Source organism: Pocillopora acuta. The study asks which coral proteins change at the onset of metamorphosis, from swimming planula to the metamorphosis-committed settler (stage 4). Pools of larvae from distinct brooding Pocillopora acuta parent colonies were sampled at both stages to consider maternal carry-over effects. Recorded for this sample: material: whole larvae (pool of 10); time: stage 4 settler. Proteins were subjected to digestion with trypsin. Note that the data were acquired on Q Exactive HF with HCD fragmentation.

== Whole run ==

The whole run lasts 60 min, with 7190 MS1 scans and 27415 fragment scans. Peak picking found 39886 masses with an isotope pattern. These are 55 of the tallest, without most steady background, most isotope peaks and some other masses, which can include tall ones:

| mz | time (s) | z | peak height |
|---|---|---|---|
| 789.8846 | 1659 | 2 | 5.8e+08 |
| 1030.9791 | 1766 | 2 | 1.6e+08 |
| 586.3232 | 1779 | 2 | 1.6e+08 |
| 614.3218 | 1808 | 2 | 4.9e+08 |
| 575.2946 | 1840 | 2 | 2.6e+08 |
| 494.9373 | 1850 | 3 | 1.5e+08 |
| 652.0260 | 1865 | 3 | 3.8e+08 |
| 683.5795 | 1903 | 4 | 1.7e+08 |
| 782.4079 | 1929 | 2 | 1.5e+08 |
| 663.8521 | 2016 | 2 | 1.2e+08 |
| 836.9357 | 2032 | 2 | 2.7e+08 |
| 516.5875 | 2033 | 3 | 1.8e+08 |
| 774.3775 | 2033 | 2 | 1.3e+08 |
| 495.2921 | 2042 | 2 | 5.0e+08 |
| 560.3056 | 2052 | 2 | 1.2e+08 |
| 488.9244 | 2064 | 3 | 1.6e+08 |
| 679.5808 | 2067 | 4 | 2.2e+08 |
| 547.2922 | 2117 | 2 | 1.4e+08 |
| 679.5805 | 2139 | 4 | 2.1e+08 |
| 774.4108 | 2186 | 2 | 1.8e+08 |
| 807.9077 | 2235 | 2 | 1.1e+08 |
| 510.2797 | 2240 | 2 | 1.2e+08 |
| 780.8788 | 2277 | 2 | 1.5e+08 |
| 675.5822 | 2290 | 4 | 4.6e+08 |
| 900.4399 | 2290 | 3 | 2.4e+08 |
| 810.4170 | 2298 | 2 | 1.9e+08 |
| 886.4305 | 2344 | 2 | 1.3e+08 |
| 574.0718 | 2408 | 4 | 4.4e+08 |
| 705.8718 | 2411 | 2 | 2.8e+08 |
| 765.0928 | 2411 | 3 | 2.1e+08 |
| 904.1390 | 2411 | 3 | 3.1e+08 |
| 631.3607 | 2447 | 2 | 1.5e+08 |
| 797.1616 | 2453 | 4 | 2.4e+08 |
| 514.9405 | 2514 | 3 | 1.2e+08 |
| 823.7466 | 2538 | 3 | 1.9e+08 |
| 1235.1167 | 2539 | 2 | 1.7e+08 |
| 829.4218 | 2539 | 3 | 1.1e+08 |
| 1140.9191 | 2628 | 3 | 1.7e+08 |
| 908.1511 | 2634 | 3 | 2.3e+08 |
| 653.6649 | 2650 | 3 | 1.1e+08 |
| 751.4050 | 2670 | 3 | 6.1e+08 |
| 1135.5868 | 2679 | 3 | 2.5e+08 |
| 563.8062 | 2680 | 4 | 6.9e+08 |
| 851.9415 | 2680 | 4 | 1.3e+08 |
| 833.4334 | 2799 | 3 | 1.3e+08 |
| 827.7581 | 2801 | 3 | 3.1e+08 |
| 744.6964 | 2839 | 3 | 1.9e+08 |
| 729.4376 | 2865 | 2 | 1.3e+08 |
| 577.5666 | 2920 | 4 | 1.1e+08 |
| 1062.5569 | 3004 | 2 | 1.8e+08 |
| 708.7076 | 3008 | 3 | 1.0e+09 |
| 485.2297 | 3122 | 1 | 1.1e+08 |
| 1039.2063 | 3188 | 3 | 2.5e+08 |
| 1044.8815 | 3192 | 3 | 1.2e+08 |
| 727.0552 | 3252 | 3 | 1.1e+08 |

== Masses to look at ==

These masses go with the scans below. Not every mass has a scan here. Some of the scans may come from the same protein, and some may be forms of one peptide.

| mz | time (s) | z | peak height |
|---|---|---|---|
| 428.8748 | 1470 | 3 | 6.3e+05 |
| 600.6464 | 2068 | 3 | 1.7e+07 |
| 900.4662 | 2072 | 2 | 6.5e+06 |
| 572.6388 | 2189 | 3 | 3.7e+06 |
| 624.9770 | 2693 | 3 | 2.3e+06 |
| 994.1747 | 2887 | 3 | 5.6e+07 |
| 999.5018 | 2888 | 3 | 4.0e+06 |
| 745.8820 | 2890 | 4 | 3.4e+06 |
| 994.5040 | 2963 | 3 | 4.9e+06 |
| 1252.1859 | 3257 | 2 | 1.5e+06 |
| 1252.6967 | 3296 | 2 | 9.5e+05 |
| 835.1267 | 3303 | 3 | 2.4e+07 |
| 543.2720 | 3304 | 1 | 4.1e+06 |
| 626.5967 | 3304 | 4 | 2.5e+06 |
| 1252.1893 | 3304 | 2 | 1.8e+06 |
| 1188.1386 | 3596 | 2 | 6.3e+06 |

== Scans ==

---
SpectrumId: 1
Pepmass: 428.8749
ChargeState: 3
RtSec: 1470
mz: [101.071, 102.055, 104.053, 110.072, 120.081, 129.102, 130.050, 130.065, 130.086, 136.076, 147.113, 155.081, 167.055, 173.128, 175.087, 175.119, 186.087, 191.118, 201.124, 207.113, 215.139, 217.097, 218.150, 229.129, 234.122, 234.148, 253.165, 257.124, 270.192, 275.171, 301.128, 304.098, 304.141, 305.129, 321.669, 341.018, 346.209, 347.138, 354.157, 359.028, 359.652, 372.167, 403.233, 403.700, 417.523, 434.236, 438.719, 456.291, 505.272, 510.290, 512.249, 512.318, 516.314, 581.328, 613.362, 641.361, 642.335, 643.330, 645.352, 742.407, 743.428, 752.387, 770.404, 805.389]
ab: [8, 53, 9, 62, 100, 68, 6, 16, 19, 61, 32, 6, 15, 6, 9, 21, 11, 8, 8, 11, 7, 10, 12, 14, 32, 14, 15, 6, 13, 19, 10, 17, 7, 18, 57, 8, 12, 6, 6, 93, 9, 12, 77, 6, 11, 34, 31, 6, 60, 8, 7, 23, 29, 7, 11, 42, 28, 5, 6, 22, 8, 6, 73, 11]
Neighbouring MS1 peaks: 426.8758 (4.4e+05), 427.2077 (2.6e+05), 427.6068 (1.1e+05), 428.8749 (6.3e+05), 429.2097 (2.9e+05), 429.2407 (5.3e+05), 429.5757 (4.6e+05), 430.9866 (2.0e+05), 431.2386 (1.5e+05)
Interpretation: NFFAYHASTAR [near certain, 99%]
From: Calpain catalytic domain-containing protein (pdam_00019720, A0A3M6TZA6, Pocillopora damicornis)
Peak labels:
- y1, 175.119
- y4, 434.236
- y5, 505.272
- y6, 642.335
- y6^2, 321.669
- y7, 805.389
- y8^2, 438.719
- y9^2, 512.249
- y2-NH3, 229.129
- a2, 234.122
- int AYH, 372.167
- imm. H, 110.072
- imm. F, 120.081
- imm. Y, 136.076
Likely co-fragmented peptide: IRLEEELVER (3+, m/z 429.24): b2 270.192, b4 512.318, y4 516.314, b5 641.361, y5 645.352, b6 770.404

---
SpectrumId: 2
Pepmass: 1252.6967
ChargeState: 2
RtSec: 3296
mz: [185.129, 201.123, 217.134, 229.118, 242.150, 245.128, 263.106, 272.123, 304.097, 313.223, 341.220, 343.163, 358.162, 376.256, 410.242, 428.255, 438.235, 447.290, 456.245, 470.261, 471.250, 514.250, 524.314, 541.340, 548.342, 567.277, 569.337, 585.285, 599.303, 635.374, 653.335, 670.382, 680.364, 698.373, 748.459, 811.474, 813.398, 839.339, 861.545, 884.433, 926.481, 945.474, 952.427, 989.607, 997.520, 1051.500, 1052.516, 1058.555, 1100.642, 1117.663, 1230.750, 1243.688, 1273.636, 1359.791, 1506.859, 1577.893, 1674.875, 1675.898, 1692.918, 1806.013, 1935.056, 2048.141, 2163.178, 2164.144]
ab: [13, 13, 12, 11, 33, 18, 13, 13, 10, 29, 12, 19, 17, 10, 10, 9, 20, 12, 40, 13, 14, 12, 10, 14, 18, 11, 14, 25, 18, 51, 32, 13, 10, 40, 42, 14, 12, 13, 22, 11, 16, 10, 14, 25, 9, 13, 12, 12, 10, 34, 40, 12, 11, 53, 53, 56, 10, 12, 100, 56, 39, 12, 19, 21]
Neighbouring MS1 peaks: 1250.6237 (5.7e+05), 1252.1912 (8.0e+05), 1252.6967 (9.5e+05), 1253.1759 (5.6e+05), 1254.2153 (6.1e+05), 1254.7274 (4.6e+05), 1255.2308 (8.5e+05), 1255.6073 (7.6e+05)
Interpretation: LAGVDLEIDAFELQQILSTATKK with an M+1 precursor [near certain, 99%]
From: Calpain catalytic domain-containing protein (pdam_00019720, A0A3M6TZA6, Pocillopora damicornis)
Peak labels:
- y3, 376.256
- y4, 447.290
- y5, 548.342
- y6, 635.374
- y7, 748.459
- y8, 861.545
- y9, 989.607
- y10, 1117.663
- y11, 1230.750
- y12, 1359.791
- y13, 1506.859
- y14, 1577.893
- y15, 1692.918
- y16, 1806.013
- y17, 1935.056
- y18, 2048.141
- y19, 2163.178
- b2, 185.129
- b3, 242.150
- b4, 341.220
- b5, 456.245
- b6, 569.337
- b7, 698.373
- b9, 926.481
- b10, 997.520
- b12, 1273.636
- y10-NH3, 1100.642
- y15-NH3, 1675.898
- b5-H2O, 438.235
- b7-H2O, 680.364
- a4, 313.223
- a5, 428.255
- a6, 541.340
- a7, 670.382
- precursor-NH3^2, 1243.688
- int LS, 201.123
- int DL, 229.118
- int GVD, 272.123
- int AGVD, 343.163
- int DLE, 358.162
- int DLEI, 471.250

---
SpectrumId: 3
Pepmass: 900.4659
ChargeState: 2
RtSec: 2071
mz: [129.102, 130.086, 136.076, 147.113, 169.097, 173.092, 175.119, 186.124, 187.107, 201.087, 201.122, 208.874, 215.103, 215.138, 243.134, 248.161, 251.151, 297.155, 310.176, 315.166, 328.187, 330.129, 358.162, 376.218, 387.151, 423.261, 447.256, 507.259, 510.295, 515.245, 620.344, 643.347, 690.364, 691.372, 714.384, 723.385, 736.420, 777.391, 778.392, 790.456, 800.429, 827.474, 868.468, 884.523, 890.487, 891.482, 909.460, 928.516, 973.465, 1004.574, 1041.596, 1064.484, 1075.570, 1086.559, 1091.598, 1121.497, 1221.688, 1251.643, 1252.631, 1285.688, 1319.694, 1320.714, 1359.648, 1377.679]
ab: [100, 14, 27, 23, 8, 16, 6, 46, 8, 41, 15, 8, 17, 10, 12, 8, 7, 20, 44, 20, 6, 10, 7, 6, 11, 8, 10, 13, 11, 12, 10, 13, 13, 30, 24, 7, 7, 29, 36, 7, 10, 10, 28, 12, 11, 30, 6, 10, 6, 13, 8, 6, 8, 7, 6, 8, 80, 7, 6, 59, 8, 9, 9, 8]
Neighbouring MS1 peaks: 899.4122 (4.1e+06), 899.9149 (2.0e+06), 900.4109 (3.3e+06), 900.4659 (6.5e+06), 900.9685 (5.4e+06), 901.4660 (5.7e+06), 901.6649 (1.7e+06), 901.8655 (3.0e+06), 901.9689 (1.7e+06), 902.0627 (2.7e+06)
Interpretation: AEEGKPM[Oxidation]LTIGFSIYK [near certain, 99%]
From: Calpain catalytic domain-containing protein (pdam_00019720, A0A3M6TZA6, Pocillopora damicornis)
Peak labels:
- y1, 147.113
- y2, 310.176
- y3, 423.261
- y4, 510.295
- y6, 714.384
- y7, 827.474
- y8, 928.516
- y9, 1041.596
- y11, 1285.688
- y11^2, 643.347
- y14^2, 800.429
- b2, 201.087
- b3, 330.129
- b4, 387.151
- b5, 515.245
- b9, 973.465
- b10, 1086.559
- b13, 1377.679
- y1-H2O, 129.102
- y1-NH3, 130.086
- y11-CH4SO, 1221.688
- b13-H2O, 1359.648
- a2, 173.092
- precursor-CH4SO^2, 868.468
- int EGK-H2O, 297.155
- int EGK, 315.166
- imm. Y, 136.076
Likely co-fragmented peptide: VDLEDTDDDADDKC[Carbamidomethyl]SLTVALMQTK (3+, m/z 900.07): b2 215.103, y2 248.161, b3 328.187, y3 376.218, y4 507.259, y5 620.344, y11 1251.643

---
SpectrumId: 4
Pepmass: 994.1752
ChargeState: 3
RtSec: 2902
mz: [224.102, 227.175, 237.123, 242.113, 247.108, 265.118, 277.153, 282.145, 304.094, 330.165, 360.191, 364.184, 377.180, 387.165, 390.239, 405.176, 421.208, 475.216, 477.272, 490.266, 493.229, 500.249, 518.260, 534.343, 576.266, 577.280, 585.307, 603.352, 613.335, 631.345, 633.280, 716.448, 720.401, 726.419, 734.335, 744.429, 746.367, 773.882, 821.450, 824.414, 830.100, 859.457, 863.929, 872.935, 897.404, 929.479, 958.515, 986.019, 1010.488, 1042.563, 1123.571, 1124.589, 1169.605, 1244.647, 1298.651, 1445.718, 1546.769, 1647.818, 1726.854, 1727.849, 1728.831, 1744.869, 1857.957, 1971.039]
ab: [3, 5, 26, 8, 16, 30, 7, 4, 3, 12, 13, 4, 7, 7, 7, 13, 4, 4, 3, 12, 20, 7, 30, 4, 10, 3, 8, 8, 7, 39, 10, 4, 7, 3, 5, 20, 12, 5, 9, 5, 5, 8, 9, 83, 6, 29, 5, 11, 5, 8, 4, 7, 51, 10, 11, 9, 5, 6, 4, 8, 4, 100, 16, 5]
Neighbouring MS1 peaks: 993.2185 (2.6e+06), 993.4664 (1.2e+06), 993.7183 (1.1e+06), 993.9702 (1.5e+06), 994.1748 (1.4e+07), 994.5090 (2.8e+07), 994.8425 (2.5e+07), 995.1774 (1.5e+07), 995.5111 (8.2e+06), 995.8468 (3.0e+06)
Interpretation: YTLDPGSYLIIPTTFEPNHTGEFIVR [near certain, 99%]
From: Calpain catalytic domain-containing protein (pdam_00019720, A0A3M6TZA6, Pocillopora damicornis)
Peak labels:
- y4, 534.343
- y6, 720.401
- y7, 821.450
- y8, 958.515
- y10, 1169.605
- y10^2, 585.307
- y11, 1298.651
- y12, 1445.718
- y13, 1546.769
- y13^2, 773.882
- y14, 1647.818
- y14^2, 824.414
- y15, 1744.869
- y15^2, 872.935
- y16, 1857.957
- y16^2, 929.479
- y17, 1971.039
- y17^2, 986.019
- y18^2, 1042.563
- y22^2, 1244.647
- b2, 265.118
- b4, 493.229
- b7, 734.335
- b8, 897.404
- b9, 1010.488
- b10, 1123.571
- y15-H2O, 1726.854
- y15-NH3, 1727.849
- y15-H2O^2, 863.929
- b2-H2O, 247.108
- b3-H2O, 360.191
- b4-H2O, 475.216
- a2, 237.123
- int PGS-H2O, 224.102
- int LI, 227.175
- int PGS, 242.113
- int YL, 277.153
- int TLD, 330.165
- int SYL, 364.184
- int YLI, 390.239
- int PGSY, 405.176
- int GSYL, 421.208
- int SYLI, 477.272
- int PGSYL, 518.260
- int PTTFE, 576.266
- int PGSYLI, 631.345

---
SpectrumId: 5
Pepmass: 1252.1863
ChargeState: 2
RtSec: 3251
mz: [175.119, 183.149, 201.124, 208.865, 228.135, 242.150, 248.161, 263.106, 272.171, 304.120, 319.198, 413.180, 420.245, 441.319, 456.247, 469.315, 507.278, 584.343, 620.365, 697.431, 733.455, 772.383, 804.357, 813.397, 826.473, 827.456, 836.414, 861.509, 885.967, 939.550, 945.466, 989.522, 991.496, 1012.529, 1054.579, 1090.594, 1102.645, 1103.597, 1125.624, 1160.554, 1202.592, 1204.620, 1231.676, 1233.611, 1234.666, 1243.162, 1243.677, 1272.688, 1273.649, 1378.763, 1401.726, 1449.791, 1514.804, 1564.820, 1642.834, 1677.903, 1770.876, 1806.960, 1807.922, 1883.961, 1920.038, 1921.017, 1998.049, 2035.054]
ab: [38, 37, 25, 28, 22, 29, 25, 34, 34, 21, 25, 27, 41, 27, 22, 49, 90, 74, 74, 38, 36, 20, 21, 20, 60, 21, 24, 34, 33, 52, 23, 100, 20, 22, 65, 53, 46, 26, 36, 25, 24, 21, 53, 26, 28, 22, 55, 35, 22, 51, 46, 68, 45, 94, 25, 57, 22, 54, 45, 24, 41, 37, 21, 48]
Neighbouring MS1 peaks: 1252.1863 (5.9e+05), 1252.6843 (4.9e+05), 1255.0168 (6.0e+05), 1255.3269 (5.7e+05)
Interpretation: KLAGVDLEIDAFELQQILSTATK [near certain, 99%]
From: Calpain catalytic domain-containing protein (pdam_00019720, A0A3M6TZA6, Pocillopora damicornis)
Peak labels:
- y2, 248.161
- y3, 319.198
- y4, 420.245
- y5, 507.278
- y6, 620.365
- y7, 733.455
- y8, 861.509
- y10, 1102.645
- y11, 1231.676
- y12, 1378.763
- y13, 1449.791
- y14, 1564.820
- y15, 1677.903
- y16, 1806.960
- y17, 1920.038
- y18, 2035.054
- b5, 469.315
- b6, 584.343
- b7, 697.431
- b8, 826.473
- b9, 939.550
- b10, 1054.579
- b11, 1125.624
- b12, 1272.688
- b13, 1401.726
- b14, 1514.804
- b16^2, 885.967
- a5, 441.319
- precursor-H2O^2, 1243.162
- precursor-NH3^2, 1243.677
- int LS, 201.124
- int AGV, 228.135
- int LQ, 242.150

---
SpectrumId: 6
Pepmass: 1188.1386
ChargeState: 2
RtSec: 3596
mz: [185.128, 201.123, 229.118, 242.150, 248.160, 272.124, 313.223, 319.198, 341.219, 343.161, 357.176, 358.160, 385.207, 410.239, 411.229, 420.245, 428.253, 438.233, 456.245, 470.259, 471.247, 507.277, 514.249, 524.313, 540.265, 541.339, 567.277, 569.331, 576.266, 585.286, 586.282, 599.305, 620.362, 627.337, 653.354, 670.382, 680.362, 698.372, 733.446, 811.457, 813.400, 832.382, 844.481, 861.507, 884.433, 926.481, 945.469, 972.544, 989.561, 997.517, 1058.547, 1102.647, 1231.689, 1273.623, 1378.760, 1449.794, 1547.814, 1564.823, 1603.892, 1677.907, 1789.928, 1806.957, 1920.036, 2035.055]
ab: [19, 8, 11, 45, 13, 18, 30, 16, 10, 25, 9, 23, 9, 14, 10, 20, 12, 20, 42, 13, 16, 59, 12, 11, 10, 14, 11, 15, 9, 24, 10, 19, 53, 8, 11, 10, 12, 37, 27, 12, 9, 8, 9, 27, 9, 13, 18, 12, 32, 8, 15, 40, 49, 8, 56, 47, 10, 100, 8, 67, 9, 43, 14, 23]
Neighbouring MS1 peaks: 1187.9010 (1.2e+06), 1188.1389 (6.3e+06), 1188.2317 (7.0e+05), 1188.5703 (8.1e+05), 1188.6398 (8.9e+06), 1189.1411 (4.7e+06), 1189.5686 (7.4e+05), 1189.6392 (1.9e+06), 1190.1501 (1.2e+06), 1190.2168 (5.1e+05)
Against scan 5, this peptide measures about 128.10 Da lighter. Shared peaks include that scan's y11, y12, y13, y14, y15, y16, y17 and y18. Moved by the same mass: scan 5's b5 to 341.219 (b4 here), b6 to 456.245 (b5 here), b7 to 569.331 (b6 here), b8 to 698.372 (b7 here), b9 to 811.457 (b8 here).
Interpretation: LAGVDLEIDAFELQQILSTATK [near certain, 99%]
From: Calpain catalytic domain-containing protein (pdam_00019720, A0A3M6TZA6, Pocillopora damicornis)
Peak labels:
- y2, 248.160
- y3, 319.198
- y4, 420.245
- y5, 507.277
- y6, 620.362
- y7, 733.446
- y8, 861.507
- y9, 989.561
- y10, 1102.647
- y11, 1231.689
- y12, 1378.760
- y13, 1449.794
- y14, 1564.823
- y15, 1677.907
- y16, 1806.957
- y17, 1920.036
- y18, 2035.055
- b2, 185.128
- b3, 242.150
- b4, 341.219
- b5, 456.245
- b6, 569.331
- b7, 698.372
- b8, 811.457
- b9, 926.481
- b10, 997.517
- b12, 1273.623
- y8-NH3, 844.481
- y9-NH3, 972.544
- y16-NH3, 1789.928
- b5-H2O, 438.233
- b7-H2O, 680.362
- a4, 313.223
- a5, 428.253
- a6, 541.339
- a7, 670.382
- int LS, 201.123
- int DL, 229.118
- int GVD, 272.124
- int AGVD, 343.161
- int DLE, 358.160
- int GVDL, 385.207
- int DLEI, 471.247

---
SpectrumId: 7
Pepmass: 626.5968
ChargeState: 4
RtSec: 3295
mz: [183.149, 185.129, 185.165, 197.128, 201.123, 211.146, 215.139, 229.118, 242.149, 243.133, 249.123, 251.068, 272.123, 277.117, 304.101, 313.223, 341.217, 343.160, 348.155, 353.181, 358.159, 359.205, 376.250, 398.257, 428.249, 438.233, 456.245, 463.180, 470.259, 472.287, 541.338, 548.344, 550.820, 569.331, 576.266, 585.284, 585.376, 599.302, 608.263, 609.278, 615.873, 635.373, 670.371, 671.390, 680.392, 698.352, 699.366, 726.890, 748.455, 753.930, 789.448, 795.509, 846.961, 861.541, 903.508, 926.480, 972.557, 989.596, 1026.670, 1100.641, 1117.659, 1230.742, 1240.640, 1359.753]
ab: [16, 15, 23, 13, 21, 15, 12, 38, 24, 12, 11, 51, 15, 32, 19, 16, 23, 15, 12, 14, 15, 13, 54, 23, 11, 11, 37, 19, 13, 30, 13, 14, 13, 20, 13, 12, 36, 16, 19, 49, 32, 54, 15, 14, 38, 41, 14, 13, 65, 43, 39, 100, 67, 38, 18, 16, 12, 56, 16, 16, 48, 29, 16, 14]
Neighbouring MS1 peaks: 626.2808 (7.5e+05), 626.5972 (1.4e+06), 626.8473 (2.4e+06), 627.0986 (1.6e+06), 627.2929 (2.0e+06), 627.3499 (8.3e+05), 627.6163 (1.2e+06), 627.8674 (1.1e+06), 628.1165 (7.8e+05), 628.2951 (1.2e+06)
Compared with scan 6, this peptide measures about 128.10 Da heavier. The peaks in common include scan 6's b2, b3, b4, b5, b6 and b9. Shifted by that mass: that scan's y2 to 376.250 (y3 here), y4 to 548.344 (y5 here), y5 to 635.373 (y6 here), y6 to 748.455 (y7 here), y7 to 861.541 (y8 here).
Interpretation: LAGVDLEIDAFELQQILSTATKK [near certain, 99%]
From: Calpain catalytic domain-containing protein (pdam_00019720, A0A3M6TZA6, Pocillopora damicornis)
Peak labels:
- y3, 376.250
- y5, 548.344
- y6, 635.373
- y7, 748.455
- y8, 861.541
- y9, 989.596
- y10, 1117.659
- y11, 1230.742
- y11^2, 615.873
- y12^2, 680.392
- y13^2, 753.930
- y14^2, 789.448
- y15^2, 846.961
- y16^2, 903.508
- b2, 185.129
- b3, 242.149
- b4, 341.217
- b5, 456.245
- b6, 569.331
- b9, 926.480
- y10-NH3, 1100.641
- y10-NH3^2, 550.820
- y12-H2O^2, 671.390
- b5-H2O, 438.233
- a4, 313.223
- a5, 428.249
- a6, 541.338
- int LS, 201.123
- int LE-CO, 215.139
- int DL, 229.118
- int LE, 243.133
- int FE-CO, 249.123
- int GVD, 272.123
- int FE, 277.117
- int AGVD, 343.160
- int AFE, 348.155
- int DLE, 358.159
- int DAFE, 463.180

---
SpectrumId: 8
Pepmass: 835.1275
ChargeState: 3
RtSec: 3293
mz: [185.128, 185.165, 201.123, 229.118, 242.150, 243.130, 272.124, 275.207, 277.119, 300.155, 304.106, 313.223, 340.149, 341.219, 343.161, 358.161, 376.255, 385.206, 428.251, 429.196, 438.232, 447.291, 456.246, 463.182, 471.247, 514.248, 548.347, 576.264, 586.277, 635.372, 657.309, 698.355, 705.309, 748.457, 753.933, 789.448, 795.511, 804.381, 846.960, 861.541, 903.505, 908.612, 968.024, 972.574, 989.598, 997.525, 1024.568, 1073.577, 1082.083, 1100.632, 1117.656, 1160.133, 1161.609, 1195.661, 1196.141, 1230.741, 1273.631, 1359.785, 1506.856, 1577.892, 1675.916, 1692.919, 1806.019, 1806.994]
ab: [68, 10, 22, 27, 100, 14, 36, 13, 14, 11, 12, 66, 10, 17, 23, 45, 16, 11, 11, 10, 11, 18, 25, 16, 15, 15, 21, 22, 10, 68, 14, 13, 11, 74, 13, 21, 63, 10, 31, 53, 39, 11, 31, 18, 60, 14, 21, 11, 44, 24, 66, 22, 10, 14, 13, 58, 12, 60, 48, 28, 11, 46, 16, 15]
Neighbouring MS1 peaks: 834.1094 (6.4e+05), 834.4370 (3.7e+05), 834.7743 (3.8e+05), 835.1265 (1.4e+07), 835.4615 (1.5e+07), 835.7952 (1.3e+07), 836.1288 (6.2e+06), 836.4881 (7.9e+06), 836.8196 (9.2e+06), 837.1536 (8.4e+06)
The same neutral mass as scan 7, in a different charge state and at about the same time. The peaks in common include that scan's y8, y9, y10, y11, y13^2, y14^2, y15^2 and y16^2.
Interpretation: LAGVDLEIDAFELQQILSTATKK [near certain, 99%]
From: Calpain catalytic domain-containing protein (pdam_00019720, A0A3M6TZA6, Pocillopora damicornis)
Peak labels:
- y2, 275.207
- y3, 376.255
- y4, 447.291
- y6, 635.372
- y7, 748.457
- y8, 861.541
- y9, 989.598
- y10, 1117.656
- y11, 1230.741
- y12, 1359.785
- y13, 1506.856
- y13^2, 753.933
- y14, 1577.892
- y14^2, 789.448
- y15, 1692.919
- y15^2, 846.960
- y16^2, 903.505
- y17^2, 968.024
- y18^2, 1024.568
- y19^2, 1082.083
- y21^2, 1160.133
- b2, 185.128
- b3, 242.150
- b4, 341.219
- b5, 456.246
- b10, 997.525
- b12, 1273.631
- y9-NH3, 972.574
- y10-NH3, 1100.632
- y19-NH3^2, 1073.577
- b5-H2O, 438.232
- a4, 313.223
- a5, 428.251
- int LS, 201.123
- int DL, 229.118
- int GVD, 272.124
- int FE, 277.119
- int IDA, 300.155
- int DLE-H2O, 340.149
- int AGVD, 343.161
- int DLE, 358.161
- int GVDL, 385.206
- int EIDA, 429.196
- int DAFE, 463.182
- int DLEI, 471.247

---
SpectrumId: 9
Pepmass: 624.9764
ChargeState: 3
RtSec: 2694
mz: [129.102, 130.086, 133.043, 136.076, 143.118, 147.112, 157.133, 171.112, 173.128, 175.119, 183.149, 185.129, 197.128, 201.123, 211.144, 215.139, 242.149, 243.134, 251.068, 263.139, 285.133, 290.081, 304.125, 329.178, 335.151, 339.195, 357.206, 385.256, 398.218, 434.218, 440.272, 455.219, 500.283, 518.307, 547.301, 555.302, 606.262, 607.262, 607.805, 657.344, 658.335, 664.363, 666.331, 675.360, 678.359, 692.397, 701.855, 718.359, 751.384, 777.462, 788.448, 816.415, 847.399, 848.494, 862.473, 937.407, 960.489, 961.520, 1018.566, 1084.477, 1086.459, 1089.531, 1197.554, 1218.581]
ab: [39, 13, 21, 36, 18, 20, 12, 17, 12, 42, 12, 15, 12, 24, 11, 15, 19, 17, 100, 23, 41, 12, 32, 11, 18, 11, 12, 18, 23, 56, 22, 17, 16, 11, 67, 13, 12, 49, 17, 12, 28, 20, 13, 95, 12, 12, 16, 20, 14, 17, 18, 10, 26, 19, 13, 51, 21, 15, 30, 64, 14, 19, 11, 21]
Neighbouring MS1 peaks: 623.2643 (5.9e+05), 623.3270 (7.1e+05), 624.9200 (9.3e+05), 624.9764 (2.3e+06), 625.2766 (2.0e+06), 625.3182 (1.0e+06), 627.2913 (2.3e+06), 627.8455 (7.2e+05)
Interpretation: KGTLC[Carbamidomethyl]FDDFLQIVC[Carbamidomethyl]R with an M+1 precursor [near certain, 99%]
From: Calpain catalytic domain-containing protein (pdam_00019720, A0A3M6TZA6, Pocillopora damicornis)
Peak labels:
- y1, 175.119
- y2, 335.151
- y3, 434.218
- y4, 547.301
- y5, 675.360
- y6, 788.448
- b8, 937.407
- b9, 1084.477
- b10, 1197.554
- y5-NH3, 658.335
- imm. C(cam), 133.043

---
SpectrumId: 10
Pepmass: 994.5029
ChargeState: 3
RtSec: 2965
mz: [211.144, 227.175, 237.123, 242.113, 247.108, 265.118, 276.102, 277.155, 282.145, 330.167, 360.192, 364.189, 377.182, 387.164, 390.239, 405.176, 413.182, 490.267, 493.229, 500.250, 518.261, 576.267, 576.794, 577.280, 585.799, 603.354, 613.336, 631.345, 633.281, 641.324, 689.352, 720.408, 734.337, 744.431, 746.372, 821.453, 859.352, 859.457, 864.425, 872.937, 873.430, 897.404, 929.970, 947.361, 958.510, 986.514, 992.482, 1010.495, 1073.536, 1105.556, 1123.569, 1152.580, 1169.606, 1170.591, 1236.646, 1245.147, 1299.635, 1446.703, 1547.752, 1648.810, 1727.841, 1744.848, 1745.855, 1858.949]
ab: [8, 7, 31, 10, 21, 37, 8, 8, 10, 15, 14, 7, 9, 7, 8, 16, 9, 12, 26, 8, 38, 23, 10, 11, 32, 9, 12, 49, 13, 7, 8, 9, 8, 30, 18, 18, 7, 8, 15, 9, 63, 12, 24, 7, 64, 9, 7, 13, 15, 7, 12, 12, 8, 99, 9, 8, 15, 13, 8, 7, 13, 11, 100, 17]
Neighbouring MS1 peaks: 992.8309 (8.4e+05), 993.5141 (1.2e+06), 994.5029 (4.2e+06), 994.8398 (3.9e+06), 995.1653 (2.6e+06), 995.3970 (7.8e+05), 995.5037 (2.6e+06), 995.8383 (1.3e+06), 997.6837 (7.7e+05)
Against scan 4, the neutral mass is about 0.98 Da heavier. Shared peaks include that scan's b4, b7, b8, b9, b10, y6, y7 and y8. Moved by the same mass, divided by the ion's charge: scan 4's y10 to 1170.591, y10^2 to 585.799, y11 to 1299.635, y12 to 1446.703, y13 to 1547.752.
Interpretation: YTLDPGSYLIIPTTFEPN[Deamidated]HTGEFIVR [near certain, 99%]
From: Calpain catalytic domain-containing protein (pdam_00019720, A0A3M6TZA6, Pocillopora damicornis)
Peak labels:
- y6, 720.408
- y7, 821.453
- y8, 958.510
- y9, 1073.536
- y10, 1170.591
- y10^2, 585.799
- y11, 1299.635
- y12, 1446.703
- y13, 1547.752
- y14, 1648.810
- y15, 1745.855
- y15^2, 873.430
- y16, 1858.949
- y16^2, 929.970
- y17^2, 986.514
- y22^2, 1245.147
- b2, 265.118
- b4, 493.229
- b7, 734.337
- b8, 897.404
- b9, 1010.495
- b10, 1123.569
- b11, 1236.646
- y10-H2O, 1152.580
- y10-H2O^2, 576.794
- y10-NH3^2, 577.280
- y11-H2O^2, 641.324
- y15-H2O, 1727.841
- y15-H2O^2, 864.425
- b2-H2O, 247.108
- b3-H2O, 360.192
- b9-H2O, 992.482
- b10-H2O, 1105.556
- a2, 237.123
- int IP, 211.144
- int LI, 227.175
- int PGS, 242.113
- int YL, 277.155
- int TLD, 330.167
- int SYL, 364.189
- int YLI, 390.239
- int PGSY, 405.176
- int PGSYL, 518.261
- int PTTFE, 576.267
- int PGSYLI, 631.345

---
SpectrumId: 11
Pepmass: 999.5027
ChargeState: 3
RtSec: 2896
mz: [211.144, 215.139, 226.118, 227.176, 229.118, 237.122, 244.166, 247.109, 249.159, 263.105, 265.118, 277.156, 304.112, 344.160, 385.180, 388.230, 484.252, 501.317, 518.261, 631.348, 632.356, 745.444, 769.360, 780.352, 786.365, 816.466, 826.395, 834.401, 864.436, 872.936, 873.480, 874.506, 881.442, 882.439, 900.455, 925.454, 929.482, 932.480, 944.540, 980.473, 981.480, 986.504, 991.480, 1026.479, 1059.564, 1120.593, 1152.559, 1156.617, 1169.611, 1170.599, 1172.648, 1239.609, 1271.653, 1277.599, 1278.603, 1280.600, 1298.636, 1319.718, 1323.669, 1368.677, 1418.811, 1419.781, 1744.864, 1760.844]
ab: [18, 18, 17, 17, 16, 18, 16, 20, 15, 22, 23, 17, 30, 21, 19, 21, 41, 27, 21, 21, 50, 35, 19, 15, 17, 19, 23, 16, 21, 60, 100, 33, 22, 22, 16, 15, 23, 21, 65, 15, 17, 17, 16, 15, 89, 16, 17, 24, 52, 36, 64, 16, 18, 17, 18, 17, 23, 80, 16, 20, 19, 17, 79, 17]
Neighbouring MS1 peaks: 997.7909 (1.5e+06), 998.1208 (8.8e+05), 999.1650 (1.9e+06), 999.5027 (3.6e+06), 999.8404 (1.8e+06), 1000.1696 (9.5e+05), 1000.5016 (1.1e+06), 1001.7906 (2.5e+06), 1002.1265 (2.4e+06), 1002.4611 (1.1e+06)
Interpretation: YTLDP[Oxidation]GSYLIIPTTFEPNHTGEFIVR [long shot, 35%]
From: Calpain catalytic domain-containing protein (pdam_00019720, A0A3M6TZA6, Pocillopora damicornis), if the peptide is right
Peak labels:
- y10, 1169.611
- y11, 1298.636
- y15, 1744.864
- y15^2, 872.936
- y16^2, 929.482
- b2, 265.118
- b9, 1026.479
- b2-H2O, 247.109
- a2, 237.122

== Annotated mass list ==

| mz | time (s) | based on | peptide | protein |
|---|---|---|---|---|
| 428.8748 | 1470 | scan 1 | NFFAYHASTAR | Calpain catalytic domain-containing protein (A0A3M6TZA6) |
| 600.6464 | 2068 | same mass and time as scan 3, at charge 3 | AEEGKPM[Oxidation]LTIGFSIYK | Calpain catalytic domain-containing protein (A0A3M6TZA6) |
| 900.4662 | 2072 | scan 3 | AEEGKPM[Oxidation]LTIGFSIYK | Calpain catalytic domain-containing protein (A0A3M6TZA6) |
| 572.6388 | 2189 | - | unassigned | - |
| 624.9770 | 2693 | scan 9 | KGTLC[Carbamidomethyl]FDDFLQIVC[Carbamidomethyl]R with an M+1 precursor | Calpain catalytic domain-containing protein (A0A3M6TZA6) |
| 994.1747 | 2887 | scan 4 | YTLDPGSYLIIPTTFEPNHTGEFIVR | Calpain catalytic domain-containing protein (A0A3M6TZA6) |
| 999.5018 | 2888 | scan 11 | YTLDP[Oxidation]GSYLIIPTTFEPNHTGEFIVR (only a guess) | Calpain catalytic domain-containing protein (A0A3M6TZA6), if the peptide is right |
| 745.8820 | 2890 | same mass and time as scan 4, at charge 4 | YTLDPGSYLIIPTTFEPNHTGEFIVR | Calpain catalytic domain-containing protein (A0A3M6TZA6) |
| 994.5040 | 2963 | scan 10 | YTLDPGSYLIIPTTFEPN[Deamidated]HTGEFIVR | Calpain catalytic domain-containing protein (A0A3M6TZA6) |
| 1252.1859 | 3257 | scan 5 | KLAGVDLEIDAFELQQILSTATK | Calpain catalytic domain-containing protein (A0A3M6TZA6) |
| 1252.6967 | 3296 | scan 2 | LAGVDLEIDAFELQQILSTATKK with an M+1 precursor | Calpain catalytic domain-containing protein (A0A3M6TZA6) |
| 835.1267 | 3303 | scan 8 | LAGVDLEIDAFELQQILSTATKK | Calpain catalytic domain-containing protein (A0A3M6TZA6) |
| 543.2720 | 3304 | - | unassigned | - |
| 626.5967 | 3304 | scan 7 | LAGVDLEIDAFELQQILSTATKK | Calpain catalytic domain-containing protein (A0A3M6TZA6) |
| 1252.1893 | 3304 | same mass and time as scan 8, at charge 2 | LAGVDLEIDAFELQQILSTATKK | Calpain catalytic domain-containing protein (A0A3M6TZA6) |
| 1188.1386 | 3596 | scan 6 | LAGVDLEIDAFELQQILSTATK | Calpain catalytic domain-containing protein (A0A3M6TZA6) |

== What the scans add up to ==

- Scans 1, 2, 3, 4, 5, 6, 7, 8, 9 and 10: 7 peptides of Calpain catalytic domain-containing protein (pdam_00019720, A0A3M6TZA6, Pocillopora damicornis). These scans cover residues 408-423, 437-447, 461-486, 536-559 and 613-627 of its 659 residues. Scan 11 may belong here too.